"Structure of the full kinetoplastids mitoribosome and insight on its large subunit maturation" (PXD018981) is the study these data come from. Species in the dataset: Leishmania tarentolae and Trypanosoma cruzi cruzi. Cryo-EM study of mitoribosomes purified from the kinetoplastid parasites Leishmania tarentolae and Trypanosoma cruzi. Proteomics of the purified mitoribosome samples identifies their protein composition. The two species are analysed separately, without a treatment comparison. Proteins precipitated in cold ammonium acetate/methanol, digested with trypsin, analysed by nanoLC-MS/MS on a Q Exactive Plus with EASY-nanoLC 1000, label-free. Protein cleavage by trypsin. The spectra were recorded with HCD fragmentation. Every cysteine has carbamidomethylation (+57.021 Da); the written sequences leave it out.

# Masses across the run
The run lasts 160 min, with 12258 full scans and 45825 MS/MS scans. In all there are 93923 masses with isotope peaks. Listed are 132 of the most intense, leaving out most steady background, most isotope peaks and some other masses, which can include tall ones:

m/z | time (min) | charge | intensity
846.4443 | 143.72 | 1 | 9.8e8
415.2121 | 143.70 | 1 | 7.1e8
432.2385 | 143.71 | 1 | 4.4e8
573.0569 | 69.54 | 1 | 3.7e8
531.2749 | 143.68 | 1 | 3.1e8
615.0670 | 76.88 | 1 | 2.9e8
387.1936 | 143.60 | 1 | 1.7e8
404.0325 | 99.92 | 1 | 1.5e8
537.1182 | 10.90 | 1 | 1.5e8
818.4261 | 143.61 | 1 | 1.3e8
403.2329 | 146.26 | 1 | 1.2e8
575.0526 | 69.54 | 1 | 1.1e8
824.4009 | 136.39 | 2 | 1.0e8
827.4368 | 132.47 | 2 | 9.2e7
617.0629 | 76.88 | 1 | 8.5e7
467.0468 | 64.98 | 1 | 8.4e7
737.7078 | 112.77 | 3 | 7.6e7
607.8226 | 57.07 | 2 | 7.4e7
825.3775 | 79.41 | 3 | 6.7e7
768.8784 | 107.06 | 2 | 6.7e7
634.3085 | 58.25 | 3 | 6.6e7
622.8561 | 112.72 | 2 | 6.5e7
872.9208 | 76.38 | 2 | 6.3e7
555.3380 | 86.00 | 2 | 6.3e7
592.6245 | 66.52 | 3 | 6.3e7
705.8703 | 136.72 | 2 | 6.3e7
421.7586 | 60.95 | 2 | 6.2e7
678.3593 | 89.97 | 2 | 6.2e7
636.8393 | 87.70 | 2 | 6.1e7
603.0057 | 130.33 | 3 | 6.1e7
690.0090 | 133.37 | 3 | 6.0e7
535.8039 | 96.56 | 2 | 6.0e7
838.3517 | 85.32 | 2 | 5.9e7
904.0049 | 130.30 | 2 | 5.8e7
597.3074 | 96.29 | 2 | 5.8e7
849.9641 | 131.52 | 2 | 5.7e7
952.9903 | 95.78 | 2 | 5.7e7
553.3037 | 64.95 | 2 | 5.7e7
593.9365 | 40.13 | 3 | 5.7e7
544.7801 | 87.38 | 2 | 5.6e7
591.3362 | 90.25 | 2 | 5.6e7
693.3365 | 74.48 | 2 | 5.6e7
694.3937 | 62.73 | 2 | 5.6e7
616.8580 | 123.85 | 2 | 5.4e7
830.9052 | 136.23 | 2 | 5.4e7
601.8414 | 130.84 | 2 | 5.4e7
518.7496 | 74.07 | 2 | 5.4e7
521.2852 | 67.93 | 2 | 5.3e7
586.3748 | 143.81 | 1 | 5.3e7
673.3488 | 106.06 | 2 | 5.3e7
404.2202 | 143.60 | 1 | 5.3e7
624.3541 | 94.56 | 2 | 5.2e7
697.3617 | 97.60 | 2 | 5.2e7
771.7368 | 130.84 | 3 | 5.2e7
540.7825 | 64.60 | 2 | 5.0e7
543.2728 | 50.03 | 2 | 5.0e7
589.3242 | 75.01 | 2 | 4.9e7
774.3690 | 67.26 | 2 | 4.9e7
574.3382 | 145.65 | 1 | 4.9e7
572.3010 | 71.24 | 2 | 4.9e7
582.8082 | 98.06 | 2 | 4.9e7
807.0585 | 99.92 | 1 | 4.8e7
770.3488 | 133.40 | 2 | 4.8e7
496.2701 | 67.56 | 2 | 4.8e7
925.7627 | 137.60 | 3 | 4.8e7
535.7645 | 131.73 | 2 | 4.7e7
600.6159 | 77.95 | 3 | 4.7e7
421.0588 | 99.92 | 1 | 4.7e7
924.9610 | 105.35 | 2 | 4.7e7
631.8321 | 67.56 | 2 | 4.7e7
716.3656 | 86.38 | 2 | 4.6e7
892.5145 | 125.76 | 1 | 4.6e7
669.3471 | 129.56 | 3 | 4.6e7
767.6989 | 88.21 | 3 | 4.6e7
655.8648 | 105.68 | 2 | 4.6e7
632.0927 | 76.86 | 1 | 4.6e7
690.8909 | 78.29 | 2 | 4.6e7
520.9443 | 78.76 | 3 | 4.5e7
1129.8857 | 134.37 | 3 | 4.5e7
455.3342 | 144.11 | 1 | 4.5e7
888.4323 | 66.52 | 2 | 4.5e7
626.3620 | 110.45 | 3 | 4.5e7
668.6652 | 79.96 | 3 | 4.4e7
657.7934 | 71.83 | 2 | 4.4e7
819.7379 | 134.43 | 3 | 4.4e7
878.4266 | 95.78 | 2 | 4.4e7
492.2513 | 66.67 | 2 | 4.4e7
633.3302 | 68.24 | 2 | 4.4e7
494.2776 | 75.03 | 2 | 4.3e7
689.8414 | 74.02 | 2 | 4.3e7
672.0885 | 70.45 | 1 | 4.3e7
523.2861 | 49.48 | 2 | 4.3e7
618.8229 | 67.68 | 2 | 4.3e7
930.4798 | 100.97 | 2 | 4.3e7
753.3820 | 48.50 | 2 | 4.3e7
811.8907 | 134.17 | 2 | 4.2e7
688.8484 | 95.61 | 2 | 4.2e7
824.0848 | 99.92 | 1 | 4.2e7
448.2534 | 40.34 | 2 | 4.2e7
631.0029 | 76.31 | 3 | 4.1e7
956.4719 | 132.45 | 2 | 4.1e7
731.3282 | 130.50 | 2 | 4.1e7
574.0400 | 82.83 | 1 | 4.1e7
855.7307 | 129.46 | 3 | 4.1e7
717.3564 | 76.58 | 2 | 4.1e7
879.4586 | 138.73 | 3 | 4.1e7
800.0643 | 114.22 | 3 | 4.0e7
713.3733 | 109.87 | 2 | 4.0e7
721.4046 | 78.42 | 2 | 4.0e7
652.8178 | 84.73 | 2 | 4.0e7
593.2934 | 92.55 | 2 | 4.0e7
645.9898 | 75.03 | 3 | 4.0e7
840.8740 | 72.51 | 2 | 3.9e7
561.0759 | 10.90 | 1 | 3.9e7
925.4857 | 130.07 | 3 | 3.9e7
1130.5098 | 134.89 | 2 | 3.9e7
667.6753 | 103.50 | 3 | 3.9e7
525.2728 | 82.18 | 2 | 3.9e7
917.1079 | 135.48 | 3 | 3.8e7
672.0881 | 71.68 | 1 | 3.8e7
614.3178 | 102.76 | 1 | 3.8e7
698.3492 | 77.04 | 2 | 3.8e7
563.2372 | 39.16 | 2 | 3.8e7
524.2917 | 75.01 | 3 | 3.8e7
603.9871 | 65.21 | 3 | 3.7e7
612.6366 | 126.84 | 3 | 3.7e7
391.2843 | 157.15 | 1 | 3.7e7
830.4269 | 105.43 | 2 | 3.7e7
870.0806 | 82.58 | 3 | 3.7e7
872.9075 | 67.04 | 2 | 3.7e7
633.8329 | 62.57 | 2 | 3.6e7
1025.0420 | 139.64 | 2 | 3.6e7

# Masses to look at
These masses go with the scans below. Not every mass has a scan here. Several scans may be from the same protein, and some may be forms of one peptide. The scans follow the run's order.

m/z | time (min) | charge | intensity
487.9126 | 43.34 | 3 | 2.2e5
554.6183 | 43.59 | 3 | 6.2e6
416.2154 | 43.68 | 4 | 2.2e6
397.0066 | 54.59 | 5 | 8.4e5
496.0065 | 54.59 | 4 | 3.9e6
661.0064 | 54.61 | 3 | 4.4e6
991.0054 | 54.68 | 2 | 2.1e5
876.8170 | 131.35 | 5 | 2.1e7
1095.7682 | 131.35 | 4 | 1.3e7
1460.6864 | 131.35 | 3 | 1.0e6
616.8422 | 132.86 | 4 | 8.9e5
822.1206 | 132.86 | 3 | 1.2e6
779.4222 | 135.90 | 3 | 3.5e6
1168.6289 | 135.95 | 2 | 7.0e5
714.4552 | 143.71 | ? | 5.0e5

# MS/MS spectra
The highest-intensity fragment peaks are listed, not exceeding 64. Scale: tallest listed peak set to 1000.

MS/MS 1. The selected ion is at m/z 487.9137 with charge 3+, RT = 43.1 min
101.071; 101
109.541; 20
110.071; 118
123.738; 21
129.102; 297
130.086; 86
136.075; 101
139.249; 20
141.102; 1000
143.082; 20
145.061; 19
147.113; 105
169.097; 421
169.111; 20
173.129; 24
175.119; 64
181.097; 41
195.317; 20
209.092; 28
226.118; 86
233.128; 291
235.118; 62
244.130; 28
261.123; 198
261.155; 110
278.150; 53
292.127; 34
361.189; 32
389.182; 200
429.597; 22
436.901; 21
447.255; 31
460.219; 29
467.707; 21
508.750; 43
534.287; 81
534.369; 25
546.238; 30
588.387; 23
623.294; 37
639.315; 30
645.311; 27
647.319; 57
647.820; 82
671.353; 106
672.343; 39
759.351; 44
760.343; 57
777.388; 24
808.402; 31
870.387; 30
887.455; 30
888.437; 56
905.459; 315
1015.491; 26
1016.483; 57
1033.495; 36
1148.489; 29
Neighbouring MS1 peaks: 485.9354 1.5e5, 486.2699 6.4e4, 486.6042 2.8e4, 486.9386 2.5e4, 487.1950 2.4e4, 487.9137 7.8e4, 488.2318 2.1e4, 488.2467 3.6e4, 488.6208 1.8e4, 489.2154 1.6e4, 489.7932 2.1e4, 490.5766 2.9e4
Proposed peptide: PAPYQPHHSSVNK
Assignment confidence: near certain, 99%
Protein: Uncharacterized protein (LtaPh_3007200, A0A640KLP6)
Labelled peaks: 147.113 is y1; 261.155 is y2; 447.255 is y4; 534.287 is y5; 671.353 is y6; 808.402 is y7; 905.459 is y8; 647.319 is y11²⁺; 169.097 is b2; 129.102 is y1-H2O; 130.086 is y1-NH3; 244.130 is y2-NH3; 887.455 is y8-H2O; 888.437 is y8-NH3; 1016.483 is y9-NH3; 508.750 is y9-NH3²⁺; 141.102 is a2; 226.118 is QP internal; 233.128 is PY-CO internal; 235.118 is PH internal; 261.123 is PY internal; 292.127 is YQ internal; 389.182 is PYQ internal; 460.219 is APYQ internal; 546.238 is PHHSS internal; 623.294 is PYQPH internal; 645.311 is PHHSSV internal; 101.071 is imm(Q); 110.071 is imm(H); 136.075 is imm(Y); 647.820 is y11²⁺+i

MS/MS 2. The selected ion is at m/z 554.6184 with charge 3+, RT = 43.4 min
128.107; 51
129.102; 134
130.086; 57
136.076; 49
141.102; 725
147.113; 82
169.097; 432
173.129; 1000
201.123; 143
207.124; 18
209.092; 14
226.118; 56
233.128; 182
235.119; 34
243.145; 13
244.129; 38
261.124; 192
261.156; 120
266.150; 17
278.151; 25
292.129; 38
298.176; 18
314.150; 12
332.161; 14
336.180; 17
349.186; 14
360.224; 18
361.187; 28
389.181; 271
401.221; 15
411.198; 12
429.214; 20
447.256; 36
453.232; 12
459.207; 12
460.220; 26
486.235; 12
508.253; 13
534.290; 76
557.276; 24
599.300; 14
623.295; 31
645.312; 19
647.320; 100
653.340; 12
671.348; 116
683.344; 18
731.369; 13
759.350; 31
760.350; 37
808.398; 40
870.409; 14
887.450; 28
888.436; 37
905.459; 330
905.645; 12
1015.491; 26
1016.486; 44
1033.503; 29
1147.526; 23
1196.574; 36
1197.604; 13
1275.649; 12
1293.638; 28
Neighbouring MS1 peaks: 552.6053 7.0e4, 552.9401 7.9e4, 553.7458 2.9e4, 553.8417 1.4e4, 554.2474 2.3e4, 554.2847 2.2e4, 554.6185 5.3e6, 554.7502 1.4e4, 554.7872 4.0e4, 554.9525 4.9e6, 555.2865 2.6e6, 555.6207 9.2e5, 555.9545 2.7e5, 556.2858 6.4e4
Compared with scan 1, this peptide measures about 200.11 Da heavier. The peaks in common include scan 1's y1, y2, y4, y5, y6, y8 and y11²⁺.
Proposed peptide: SLPAPYQPHHSSVNK
Assignment confidence: near certain, 99%
Protein: Uncharacterized protein (LtaPh_3007200, A0A640KLP6)
Labelled peaks: 147.113 is y1; 261.156 is y2; 360.224 is y3; 447.256 is y4; 534.290 is y5; 671.348 is y6; 336.180 is y6²⁺; 905.459 is y8; 453.232 is y8²⁺; 1196.574 is y10; 1293.638 is y11; 647.320 is y11²⁺; 731.369 is y13²⁺; 201.123 is b2; 298.176 is b3; 129.102 is y1-H2O; 130.086 is y1-NH3; 243.145 is y2-H2O; 244.129 is y2-NH3; 653.340 is y6-H2O; 887.450 is y8-H2O; 888.436 is y8-NH3; 1016.486 is y9-NH3; 508.253 is y9-H2O²⁺; 173.129 is a2; 141.102 is PA-CO internal; 169.097 is PA internal; 207.124 is PH-CO internal; 226.118 is QP internal; 233.128 is PY-CO internal; 235.119 is PH internal; 261.124 is PY internal; 266.150 is PAP internal; 292.129 is YQ internal; 332.161 is APY internal; 389.181 is PYQ internal; 411.198 is HSSV internal; 429.214 is PAPY internal; 459.207 is PHHS internal; 460.220 is APYQ internal; 486.235 is PYQP internal; 557.276 is PAPYQ internal; 623.295 is PYQPH internal; 645.312 is PHHSSV internal; 760.350 is PYQPHH internal; 136.076 is imm(Y)

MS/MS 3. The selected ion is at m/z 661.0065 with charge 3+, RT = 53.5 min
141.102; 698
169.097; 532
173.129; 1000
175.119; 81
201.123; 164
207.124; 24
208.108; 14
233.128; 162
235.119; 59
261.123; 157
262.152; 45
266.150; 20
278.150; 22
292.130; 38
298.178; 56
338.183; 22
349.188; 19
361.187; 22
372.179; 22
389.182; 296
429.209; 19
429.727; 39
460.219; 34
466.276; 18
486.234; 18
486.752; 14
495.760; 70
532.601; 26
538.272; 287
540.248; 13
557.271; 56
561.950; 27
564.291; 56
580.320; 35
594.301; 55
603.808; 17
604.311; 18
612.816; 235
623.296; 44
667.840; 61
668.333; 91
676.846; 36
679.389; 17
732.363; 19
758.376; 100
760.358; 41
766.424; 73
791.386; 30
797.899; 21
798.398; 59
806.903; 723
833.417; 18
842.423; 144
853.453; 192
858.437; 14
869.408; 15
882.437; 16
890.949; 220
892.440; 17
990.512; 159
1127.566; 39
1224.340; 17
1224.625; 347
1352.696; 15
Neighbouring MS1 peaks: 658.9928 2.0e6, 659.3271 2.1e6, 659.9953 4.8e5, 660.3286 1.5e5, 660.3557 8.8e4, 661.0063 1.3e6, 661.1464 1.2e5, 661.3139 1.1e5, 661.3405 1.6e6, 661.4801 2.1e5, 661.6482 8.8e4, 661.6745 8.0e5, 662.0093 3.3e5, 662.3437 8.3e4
Compared with scan 2, the neutral mass is about 319.16 Da heavier. The peaks in common include that scan's b2 and b3. Moved by the same mass: that scan's y1 to 466.276 (y3 here), y2 to 580.320 (y4 here), y3 to 679.389 (y5 here), y4 to 766.424 (y6 here), y5 to 853.453 (y7 here).
Proposed peptide: SLPAPYQPHHSSVNKYR
Assignment confidence: near certain, 99%
Protein: Uncharacterized protein (LtaPh_3007200, A0A640KLP6)
Labelled peaks: 175.119 is y1; 338.183 is y2; 466.276 is y3; 580.320 is y4; 679.389 is y5; 766.424 is y6; 853.453 is y7; 990.512 is y8; 495.760 is y8²⁺; 1127.566 is y9; 564.291 is y9²⁺; 1224.625 is y10; 612.816 is y10²⁺; 1352.696 is y11; 676.846 is y11²⁺; 806.903 is y13²⁺; 842.423 is y14²⁺; 561.950 is y14³⁺; 890.949 is y15²⁺; 594.301 is y15³⁺; 201.123 is b2; 298.178 is b3; 758.376 is b14²⁺; 486.752 is y8-H2O²⁺; 603.808 is y10-H2O²⁺; 667.840 is y11-H2O²⁺; 668.333 is y11-NH3²⁺; 797.899 is y13-H2O²⁺; 833.417 is y14-H2O²⁺; 882.437 is y15-NH3²⁺; 173.129 is a2; 141.102 is PA-CO internal; 169.097 is PA internal; 207.124 is PH-CO internal; 233.128 is PY-CO internal; 235.119 is PH internal; 261.123 is PY internal; 266.150 is PAP internal; 292.130 is YQ internal; 372.179 is PHH internal; 389.182 is PYQ internal; 460.219 is APYQ internal; 486.234 is PYQP internal; 557.271 is PAPYQ internal; 623.296 is PYQPH internal; 760.358 is PYQPHH internal; 604.311 is y10-H2O²⁺+i

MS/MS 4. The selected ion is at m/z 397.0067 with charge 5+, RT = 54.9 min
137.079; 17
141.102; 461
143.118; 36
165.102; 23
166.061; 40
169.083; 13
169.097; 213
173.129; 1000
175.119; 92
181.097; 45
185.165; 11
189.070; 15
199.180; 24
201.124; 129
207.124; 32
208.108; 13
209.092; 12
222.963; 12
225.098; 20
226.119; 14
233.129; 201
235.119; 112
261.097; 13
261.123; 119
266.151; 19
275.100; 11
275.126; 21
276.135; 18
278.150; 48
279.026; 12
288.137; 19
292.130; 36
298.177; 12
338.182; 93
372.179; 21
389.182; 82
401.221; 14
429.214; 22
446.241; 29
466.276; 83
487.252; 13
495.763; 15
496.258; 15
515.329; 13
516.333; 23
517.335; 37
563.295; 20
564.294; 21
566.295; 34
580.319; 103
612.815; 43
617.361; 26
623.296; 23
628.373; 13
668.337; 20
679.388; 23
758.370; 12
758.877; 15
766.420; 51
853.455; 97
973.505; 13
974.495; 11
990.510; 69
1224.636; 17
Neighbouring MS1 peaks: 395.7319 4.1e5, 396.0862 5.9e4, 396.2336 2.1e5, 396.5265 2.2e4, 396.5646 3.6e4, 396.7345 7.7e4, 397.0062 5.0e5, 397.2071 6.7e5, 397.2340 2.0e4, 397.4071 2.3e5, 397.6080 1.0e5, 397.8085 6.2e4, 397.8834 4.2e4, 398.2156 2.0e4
The same neutral mass as scan 3, in a different charge state. Shared peaks include scan 3's y5, y6, y7, y8, y8²⁺, y9²⁺, y10 and y10²⁺.
Proposed peptide: SLPAPYQPHHSSVNKYR
Assignment confidence: near certain, 99%
Protein: Uncharacterized protein (LtaPh_3007200, A0A640KLP6)
Labelled peaks: 175.119 is y1; 338.182 is y2; 466.276 is y3; 580.319 is y4; 679.388 is y5; 766.420 is y6; 853.455 is y7; 990.510 is y8; 495.763 is y8²⁺; 564.294 is y9²⁺; 1224.636 is y10; 612.815 is y10²⁺; 201.124 is b2; 298.177 is b3; 496.258 is b9²⁺; 758.370 is b14²⁺; 563.295 is y4-NH3; 668.337 is y11-NH3²⁺; 487.252 is b9-H2O²⁺; 173.129 is a2; 141.102 is PA-CO internal; 169.097 is PA internal; 207.124 is PH-CO internal; 225.098 is HS internal; 226.119 is QP internal; 233.129 is PY-CO internal; 235.119 is PH internal; 261.123 is PY internal; 266.151 is PAP internal; 275.126 is HH internal; 292.130 is YQ internal; 372.179 is PHH internal; 389.182 is PYQ internal; 429.214 is PAPY internal; 623.296 is PYQPH internal; 758.877 is b14²⁺+i

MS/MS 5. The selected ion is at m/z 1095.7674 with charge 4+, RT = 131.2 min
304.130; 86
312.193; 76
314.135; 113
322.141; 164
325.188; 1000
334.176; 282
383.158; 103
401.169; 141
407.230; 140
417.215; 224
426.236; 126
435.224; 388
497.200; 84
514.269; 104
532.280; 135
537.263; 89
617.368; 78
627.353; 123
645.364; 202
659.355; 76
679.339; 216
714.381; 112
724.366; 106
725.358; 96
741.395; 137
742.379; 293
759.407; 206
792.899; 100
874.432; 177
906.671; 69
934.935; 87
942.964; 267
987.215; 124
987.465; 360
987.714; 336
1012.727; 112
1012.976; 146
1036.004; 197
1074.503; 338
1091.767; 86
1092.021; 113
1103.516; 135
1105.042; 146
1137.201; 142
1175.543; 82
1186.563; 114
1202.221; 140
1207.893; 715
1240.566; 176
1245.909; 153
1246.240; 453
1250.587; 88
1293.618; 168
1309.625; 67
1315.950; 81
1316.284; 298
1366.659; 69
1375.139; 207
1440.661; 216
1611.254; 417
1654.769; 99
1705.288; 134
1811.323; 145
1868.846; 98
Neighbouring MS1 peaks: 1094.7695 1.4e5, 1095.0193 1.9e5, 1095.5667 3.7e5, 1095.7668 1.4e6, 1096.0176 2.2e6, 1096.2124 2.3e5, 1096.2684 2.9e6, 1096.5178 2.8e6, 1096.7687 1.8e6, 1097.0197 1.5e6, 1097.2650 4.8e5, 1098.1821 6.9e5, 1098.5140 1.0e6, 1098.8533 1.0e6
Proposed peptide: LGYTPINPDTSPMLMYSQYHWHYNLPQGMERPSSVNR
Assignment confidence: near certain, 99%
Protein: Uncharacterized protein (LtaPh_3007200, A0A640KLP6)
Labelled peaks: 659.355 is y6; 679.339 is y12²⁺; 792.899 is y14²⁺; 874.432 is y15²⁺; 942.964 is y16²⁺; 1036.004 is y17²⁺; 1293.618 is y21²⁺; 1375.139 is y22²⁺; 1440.661 is y23²⁺; 1611.254 is y26²⁺; 1074.503 is y26³⁺; 1654.769 is y27²⁺; 1103.516 is y27³⁺; 1705.288 is y28²⁺; 1137.201 is y28³⁺; 1175.543 is y29³⁺; 1811.323 is y30²⁺; 1207.893 is y30³⁺; 1245.909 is y31³⁺; 1315.950 is y33³⁺; 334.176 is b3; 435.224 is b4; 532.280 is b5; 645.364 is b6; 759.407 is b7; 417.215 is b4-H2O; 514.269 is b5-H2O; 627.353 is b6-H2O; 741.395 is b7-H2O; 742.379 is b7-NH3; 407.230 is a4; 617.368 is a6; 304.130 is GYT-H2O internal; 312.193 is TPI internal; 314.135 is PDT internal; 322.141 is GYT internal; 325.188 is PIN internal; 401.169 is PDTS internal; 426.236 is TPIN internal; 1246.240 is y31³⁺+i; 1316.284 is y33³⁺+i

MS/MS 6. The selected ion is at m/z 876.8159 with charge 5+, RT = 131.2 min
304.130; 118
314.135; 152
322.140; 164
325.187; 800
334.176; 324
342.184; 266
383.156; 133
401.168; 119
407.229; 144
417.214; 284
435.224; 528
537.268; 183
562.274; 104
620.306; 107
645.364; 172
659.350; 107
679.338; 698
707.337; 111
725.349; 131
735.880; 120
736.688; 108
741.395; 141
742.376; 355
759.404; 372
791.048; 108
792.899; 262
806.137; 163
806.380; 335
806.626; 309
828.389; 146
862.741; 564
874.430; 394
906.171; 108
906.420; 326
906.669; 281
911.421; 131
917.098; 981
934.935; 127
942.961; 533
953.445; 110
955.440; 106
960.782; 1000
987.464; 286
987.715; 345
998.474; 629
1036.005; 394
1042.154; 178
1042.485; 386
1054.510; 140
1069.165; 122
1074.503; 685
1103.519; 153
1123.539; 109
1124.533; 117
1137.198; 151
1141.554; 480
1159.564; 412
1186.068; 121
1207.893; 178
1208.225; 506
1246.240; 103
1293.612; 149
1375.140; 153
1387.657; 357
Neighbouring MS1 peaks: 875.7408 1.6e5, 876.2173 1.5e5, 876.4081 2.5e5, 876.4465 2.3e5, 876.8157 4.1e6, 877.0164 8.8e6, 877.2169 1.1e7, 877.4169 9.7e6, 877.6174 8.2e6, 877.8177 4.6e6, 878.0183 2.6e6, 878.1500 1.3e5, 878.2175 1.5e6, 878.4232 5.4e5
The same neutral mass as scan 5, at another charge and at about the same time. Shared peaks include that scan's y16²⁺, y17²⁺, y21²⁺, y22²⁺, y26³⁺, y27³⁺, y28³⁺ and y30³⁺.
Proposed peptide: LGYTPINPDTSPMLMYSQYHWHYNLPQGMERPSSVNR
Assignment confidence: near certain, 99%
Protein: Uncharacterized protein (LtaPh_3007200, A0A640KLP6)
Labelled peaks: 659.350 is y6; 679.338 is y12²⁺; 735.880 is y13²⁺; 792.899 is y14²⁺; 874.430 is y15²⁺; 942.961 is y16²⁺; 1036.005 is y17²⁺; 736.688 is y18³⁺; 1186.068 is y19²⁺; 791.048 is y19³⁺; 1293.612 is y21²⁺; 862.741 is y21³⁺; 1375.140 is y22²⁺; 917.098 is y22³⁺; 960.782 is y23³⁺; 998.474 is y24³⁺; 1042.154 is y25³⁺; 1074.503 is y26³⁺; 1103.519 is y27³⁺; 1137.198 is y28³⁺; 1207.893 is y30³⁺; 334.176 is b3; 435.224 is b4; 645.364 is b6; 759.404 is b7; 1159.564 is b11; 1387.657 is b13; 417.214 is b4-H2O; 741.395 is b7-H2O; 742.376 is b7-NH3; 1054.510 is b10-H2O; 1141.554 is b11-H2O; 407.229 is a4; 304.130 is GYT-H2O internal; 314.135 is PDT internal; 322.140 is GYT internal; 325.187 is PIN internal; 342.184 is PML internal; 401.168 is PDTS internal; 537.268 is PINPD internal; 1042.485 is y25³⁺+i; 1208.225 is y30³⁺+i

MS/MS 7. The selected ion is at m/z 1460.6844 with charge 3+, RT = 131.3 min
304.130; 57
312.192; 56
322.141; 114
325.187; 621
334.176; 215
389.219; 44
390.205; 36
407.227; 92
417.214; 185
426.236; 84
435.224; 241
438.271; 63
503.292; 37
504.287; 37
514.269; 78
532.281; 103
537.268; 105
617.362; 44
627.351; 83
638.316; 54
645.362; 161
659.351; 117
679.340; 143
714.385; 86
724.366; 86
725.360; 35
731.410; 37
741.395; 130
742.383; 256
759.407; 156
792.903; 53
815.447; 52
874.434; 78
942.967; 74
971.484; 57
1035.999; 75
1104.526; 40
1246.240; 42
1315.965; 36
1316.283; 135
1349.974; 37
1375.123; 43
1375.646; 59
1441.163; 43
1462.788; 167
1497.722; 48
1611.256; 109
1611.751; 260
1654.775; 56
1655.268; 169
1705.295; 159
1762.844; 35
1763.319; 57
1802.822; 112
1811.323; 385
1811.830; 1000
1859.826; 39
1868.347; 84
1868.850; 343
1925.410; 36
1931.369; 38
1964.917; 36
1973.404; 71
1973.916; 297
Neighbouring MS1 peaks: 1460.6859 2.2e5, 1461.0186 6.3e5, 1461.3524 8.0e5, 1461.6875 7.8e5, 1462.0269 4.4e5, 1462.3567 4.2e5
Same neutral mass as scan 5, at another charge and at about the same time. Shared peaks include that scan's y15²⁺, y16²⁺, y17²⁺, y22²⁺, y26²⁺, y27²⁺, y28²⁺ and y30²⁺.
Proposed peptide: LGYTPINPDTSPMLMYSQYHWHYNLPQGMERPSSVNR
Assignment confidence: very likely, 90%
Protein: Uncharacterized protein (LtaPh_3007200, A0A640KLP6)
Labelled peaks: 659.351 is y6; 815.447 is y7; 679.340 is y12²⁺; 792.903 is y14²⁺; 874.434 is y15²⁺; 942.967 is y16²⁺; 1035.999 is y17²⁺; 1104.526 is y18²⁺; 1375.123 is y22²⁺; 1611.256 is y26²⁺; 1654.775 is y27²⁺; 1705.295 is y28²⁺; 1811.323 is y30²⁺; 1868.347 is y31²⁺; 1973.404 is y33²⁺; 334.176 is b3; 435.224 is b4; 532.281 is b5; 645.362 is b6; 759.407 is b7; 971.484 is b9; 1802.822 is y30-NH3²⁺; 1859.826 is y31-NH3²⁺; 1964.917 is y33-NH3²⁺; 417.214 is b4-H2O; 514.269 is b5-H2O; 627.351 is b6-H2O; 741.395 is b7-H2O; 742.383 is b7-NH3; 407.227 is a4; 504.287 is a5; 731.410 is a7; 304.130 is GYT-H2O internal; 312.192 is TPI internal; 322.141 is GYT internal; 325.187 is PIN internal; 426.236 is TPIN internal; 537.268 is PINPD internal; 638.316 is PINPDT internal; 1611.751 is y26²⁺+i; 1655.268 is y27²⁺+i; 1811.830 is y30²⁺+i; 1868.850 is y31²⁺+i; 1973.916 is y33²⁺+i

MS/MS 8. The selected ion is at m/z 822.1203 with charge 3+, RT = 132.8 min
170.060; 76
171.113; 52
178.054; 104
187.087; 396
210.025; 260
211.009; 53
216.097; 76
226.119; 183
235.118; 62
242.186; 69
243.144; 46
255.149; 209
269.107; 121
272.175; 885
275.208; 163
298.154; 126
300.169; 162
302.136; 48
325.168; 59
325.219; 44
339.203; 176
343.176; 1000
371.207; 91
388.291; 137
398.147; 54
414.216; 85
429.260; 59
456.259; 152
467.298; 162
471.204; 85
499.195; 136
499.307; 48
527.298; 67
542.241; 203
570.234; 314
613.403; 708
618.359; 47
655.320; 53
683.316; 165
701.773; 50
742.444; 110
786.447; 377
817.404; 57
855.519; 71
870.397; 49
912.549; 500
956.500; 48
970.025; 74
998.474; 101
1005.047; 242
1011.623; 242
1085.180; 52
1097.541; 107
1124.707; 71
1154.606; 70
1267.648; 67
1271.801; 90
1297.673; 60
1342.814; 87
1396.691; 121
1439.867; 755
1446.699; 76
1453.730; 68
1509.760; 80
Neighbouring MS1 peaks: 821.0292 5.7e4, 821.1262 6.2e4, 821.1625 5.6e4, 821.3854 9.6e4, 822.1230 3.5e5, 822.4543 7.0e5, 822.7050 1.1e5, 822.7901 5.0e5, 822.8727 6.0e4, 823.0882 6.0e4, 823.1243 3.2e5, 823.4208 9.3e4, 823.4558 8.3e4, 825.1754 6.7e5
Proposed peptide: GVWIATEMHPAFLVGLEPQLKK
Assignment confidence: near certain, 99%
Protein: Uncharacterized protein (LtaPh_3007200, A0A640KLP6)
Labelled peaks: 275.208 is y2; 388.291 is y3; 613.403 is y5; 742.444 is y6; 855.519 is y7; 912.549 is y8; 1011.623 is y9; 1124.707 is y10; 1342.814 is y12; 1439.867 is y13; 1005.047 is y18²⁺; 343.176 is b3; 456.259 is b4; 527.298 is b5; 1453.730 is b13; 325.168 is b3-H2O; 171.113 is GL internal; 226.119 is PQ internal; 235.118 is HP internal; 242.186 is LK internal; 269.107 is MH internal; 272.175 is WI-CO internal; 300.169 is WI internal; 302.136 is ATE internal; 339.203 is PQL internal; 371.207 is WIA internal; 398.147 is EMH internal; 467.298 is PQLK internal; 499.195 is TEMH internal

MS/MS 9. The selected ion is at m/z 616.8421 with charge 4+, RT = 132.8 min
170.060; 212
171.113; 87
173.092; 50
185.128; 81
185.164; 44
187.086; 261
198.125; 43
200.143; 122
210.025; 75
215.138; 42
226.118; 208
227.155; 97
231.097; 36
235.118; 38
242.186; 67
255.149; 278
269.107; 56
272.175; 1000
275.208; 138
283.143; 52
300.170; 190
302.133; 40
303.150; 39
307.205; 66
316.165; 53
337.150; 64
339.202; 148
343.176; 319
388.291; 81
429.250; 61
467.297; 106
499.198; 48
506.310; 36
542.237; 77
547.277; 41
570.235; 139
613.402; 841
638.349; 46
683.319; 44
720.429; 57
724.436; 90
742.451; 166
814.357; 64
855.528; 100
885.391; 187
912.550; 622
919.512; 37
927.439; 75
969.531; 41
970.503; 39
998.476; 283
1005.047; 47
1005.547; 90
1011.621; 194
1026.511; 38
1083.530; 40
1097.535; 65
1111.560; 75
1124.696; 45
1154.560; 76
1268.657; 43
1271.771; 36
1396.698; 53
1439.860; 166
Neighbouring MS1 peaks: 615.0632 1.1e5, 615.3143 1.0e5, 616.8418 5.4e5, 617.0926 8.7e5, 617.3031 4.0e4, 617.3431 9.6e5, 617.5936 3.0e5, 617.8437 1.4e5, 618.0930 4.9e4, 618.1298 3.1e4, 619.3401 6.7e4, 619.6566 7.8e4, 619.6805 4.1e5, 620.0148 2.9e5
The same neutral mass as scan 8, at another charge and at about the same time. Recurring here: that scan's y5, y6, y7, y8, y9, y10, y13 and y18²⁺.
Proposed peptide: GVWIATEMHPAFLVGLEPQLKK
Assignment confidence: near certain, 99%
Protein: Uncharacterized protein (LtaPh_3007200, A0A640KLP6)
Labelled peaks: 275.208 is y2; 388.291 is y3; 613.402 is y5; 307.205 is y5²⁺; 742.451 is y6; 855.528 is y7; 912.550 is y8; 1011.621 is y9; 506.310 is y9²⁺; 1124.696 is y10; 1271.771 is y11; 1439.860 is y13; 720.429 is y13²⁺; 969.531 is y17²⁺; 1005.047 is y18²⁺; 343.176 is b3; 724.436 is y6-H2O; 302.133 is ATE internal; 316.165 is PAF internal; 339.202 is PQL internal; 429.250 is PAFL internal; 467.297 is PQLK internal; 499.198 is TEMH internal; 1005.547 is y18²⁺+i

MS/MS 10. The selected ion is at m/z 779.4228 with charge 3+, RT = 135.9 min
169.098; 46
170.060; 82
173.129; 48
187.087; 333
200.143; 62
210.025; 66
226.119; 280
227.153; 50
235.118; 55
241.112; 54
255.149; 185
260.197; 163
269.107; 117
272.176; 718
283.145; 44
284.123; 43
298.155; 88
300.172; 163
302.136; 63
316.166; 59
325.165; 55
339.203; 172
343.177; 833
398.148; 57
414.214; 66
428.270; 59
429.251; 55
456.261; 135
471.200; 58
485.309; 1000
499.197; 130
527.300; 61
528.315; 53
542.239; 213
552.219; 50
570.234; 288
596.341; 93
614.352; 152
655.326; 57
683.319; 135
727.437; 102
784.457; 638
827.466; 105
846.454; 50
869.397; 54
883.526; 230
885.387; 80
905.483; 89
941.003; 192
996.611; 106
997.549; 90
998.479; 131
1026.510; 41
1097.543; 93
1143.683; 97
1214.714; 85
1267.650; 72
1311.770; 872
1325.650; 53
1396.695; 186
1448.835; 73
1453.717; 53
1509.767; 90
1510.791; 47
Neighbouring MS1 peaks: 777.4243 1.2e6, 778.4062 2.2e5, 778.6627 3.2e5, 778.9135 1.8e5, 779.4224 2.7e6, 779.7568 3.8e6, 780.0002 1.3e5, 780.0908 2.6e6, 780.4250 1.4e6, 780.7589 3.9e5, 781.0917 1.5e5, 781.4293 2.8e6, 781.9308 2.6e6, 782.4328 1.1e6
Relative to scan 8, the neutral mass is about 128.09 Da lighter. The peaks in common include that scan's b3, b4 and b5. Moved by the same mass: that scan's y3 to 260.197 (y2 here), y5 to 485.309 (y4 here), y6 to 614.352 (y5 here), y7 to 727.437 (y6 here), y8 to 784.457 (y7 here).
Proposed peptide: GVWIATEMHPAFLVGLEPQLK
Assignment confidence: near certain, 99%
Protein: Uncharacterized protein (LtaPh_3007200, A0A640KLP6)
Labelled peaks: 260.197 is y2; 485.309 is y4; 614.352 is y5; 727.437 is y6; 784.457 is y7; 883.526 is y8; 996.611 is y9; 1143.683 is y10; 1214.714 is y11; 1311.770 is y12; 1448.835 is y13; 905.483 is y16²⁺; 941.003 is y17²⁺; 997.549 is y18²⁺; 343.177 is b3; 456.261 is b4; 527.300 is b5; 596.341 is y5-H2O; 846.454 is y15-NH3²⁺; 325.165 is b3-H2O; 428.270 is a4; 169.098 is PA internal; 226.119 is PQ internal; 235.118 is HP internal; 241.112 is MH-CO internal; 269.107 is MH internal; 272.176 is WI-CO internal; 284.123 is ATE-H2O internal; 300.172 is WI internal; 302.136 is ATE internal; 316.166 is PAF internal; 339.203 is PQL internal; 398.148 is EMH internal; 429.251 is PAFL internal; 499.197 is TEMH internal; 528.315 is PAFLV internal

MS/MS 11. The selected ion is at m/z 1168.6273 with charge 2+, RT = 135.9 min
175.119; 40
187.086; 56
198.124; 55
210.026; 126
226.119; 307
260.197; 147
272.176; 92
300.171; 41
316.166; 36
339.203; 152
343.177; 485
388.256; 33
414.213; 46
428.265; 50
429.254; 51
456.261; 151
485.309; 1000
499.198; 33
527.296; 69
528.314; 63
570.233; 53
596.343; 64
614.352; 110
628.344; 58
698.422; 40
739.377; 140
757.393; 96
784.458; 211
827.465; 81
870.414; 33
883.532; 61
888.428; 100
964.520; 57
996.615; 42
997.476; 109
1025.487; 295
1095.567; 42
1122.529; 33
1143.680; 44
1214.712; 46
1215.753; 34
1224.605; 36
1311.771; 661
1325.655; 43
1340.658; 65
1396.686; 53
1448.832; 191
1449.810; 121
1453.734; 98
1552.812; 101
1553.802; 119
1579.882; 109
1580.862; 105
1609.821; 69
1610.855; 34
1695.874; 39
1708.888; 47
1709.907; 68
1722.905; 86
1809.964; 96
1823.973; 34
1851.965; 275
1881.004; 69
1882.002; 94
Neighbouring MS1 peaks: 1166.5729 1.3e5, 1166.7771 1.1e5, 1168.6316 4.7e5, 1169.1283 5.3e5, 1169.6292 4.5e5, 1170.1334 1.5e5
Same neutral mass as scan 10, in a different charge state and at about the same time. The peaks in common include scan 10's y5, y7, y8, y9, y10, y11, y12 and y13.
Proposed peptide: GVWIATEMHPAFLVGLEPQLK
Assignment confidence: near certain, 99%
Protein: Uncharacterized protein (LtaPh_3007200, A0A640KLP6)
Labelled peaks: 260.197 is y2; 388.256 is y3; 485.309 is y4; 614.352 is y5; 784.458 is y7; 883.532 is y8; 996.615 is y9; 1143.680 is y10; 1214.712 is y11; 1311.771 is y12; 1448.832 is y13; 1579.882 is y14; 1809.964 is y16; 1881.004 is y17; 343.177 is b3; 456.261 is b4; 527.296 is b5; 628.344 is b6; 757.393 is b7; 888.428 is b8; 1025.487 is b9; 1122.529 is b10; 1340.658 is b12; 1453.734 is b13; 1552.812 is b14; 1609.821 is b15; 1722.905 is b16; 1851.965 is b17; 1095.567 is b20²⁺; 596.343 is y5-H2O; 739.377 is b7-H2O; 870.414 is b8-H2O; 428.265 is a4; 198.124 is PQ-CO internal; 226.119 is PQ internal; 272.176 is WI-CO internal; 300.171 is WI internal; 316.166 is PAF internal; 339.203 is PQL internal; 499.198 is TEMH internal; 1553.802 is b14+i; 1882.002 is y17+i

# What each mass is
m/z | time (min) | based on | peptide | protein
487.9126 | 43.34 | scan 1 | PAPYQPHHSSVNK | Uncharacterized protein (A0A640KLP6)
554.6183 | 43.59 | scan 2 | SLPAPYQPHHSSVNK | Uncharacterized protein (A0A640KLP6)
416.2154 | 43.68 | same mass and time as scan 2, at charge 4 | SLPAPYQPHHSSVNK | Uncharacterized protein (A0A640KLP6)
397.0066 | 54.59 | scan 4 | SLPAPYQPHHSSVNKYR | Uncharacterized protein (A0A640KLP6)
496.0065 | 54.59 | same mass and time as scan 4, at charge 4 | SLPAPYQPHHSSVNKYR | Uncharacterized protein (A0A640KLP6)
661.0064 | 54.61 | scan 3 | SLPAPYQPHHSSVNKYR | Uncharacterized protein (A0A640KLP6)
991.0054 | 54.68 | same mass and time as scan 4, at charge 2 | SLPAPYQPHHSSVNKYR | Uncharacterized protein (A0A640KLP6)
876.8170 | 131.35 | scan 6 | LGYTPINPDTSPMLMYSQYHWHYNLPQGMERPSSVNR | Uncharacterized protein (A0A640KLP6)
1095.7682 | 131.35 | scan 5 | LGYTPINPDTSPMLMYSQYHWHYNLPQGMERPSSVNR | Uncharacterized protein (A0A640KLP6)
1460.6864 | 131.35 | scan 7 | LGYTPINPDTSPMLMYSQYHWHYNLPQGMERPSSVNR | Uncharacterized protein (A0A640KLP6)
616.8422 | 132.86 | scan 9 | GVWIATEMHPAFLVGLEPQLKK | Uncharacterized protein (A0A640KLP6)
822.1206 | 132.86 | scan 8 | GVWIATEMHPAFLVGLEPQLKK | Uncharacterized protein (A0A640KLP6)
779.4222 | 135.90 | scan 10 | GVWIATEMHPAFLVGLEPQLK | Uncharacterized protein (A0A640KLP6)
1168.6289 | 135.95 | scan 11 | GVWIATEMHPAFLVGLEPQLK | Uncharacterized protein (A0A640KLP6)
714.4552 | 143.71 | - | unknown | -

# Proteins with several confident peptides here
- Scans 1, 2, 3, 4, 5, 6, 7, 8, 9, 10 and 11: 6 peptides of Uncharacterized protein (LtaPh_3007200, A0A640KLP6). These scans cover residues 10-85 of its 397 residues.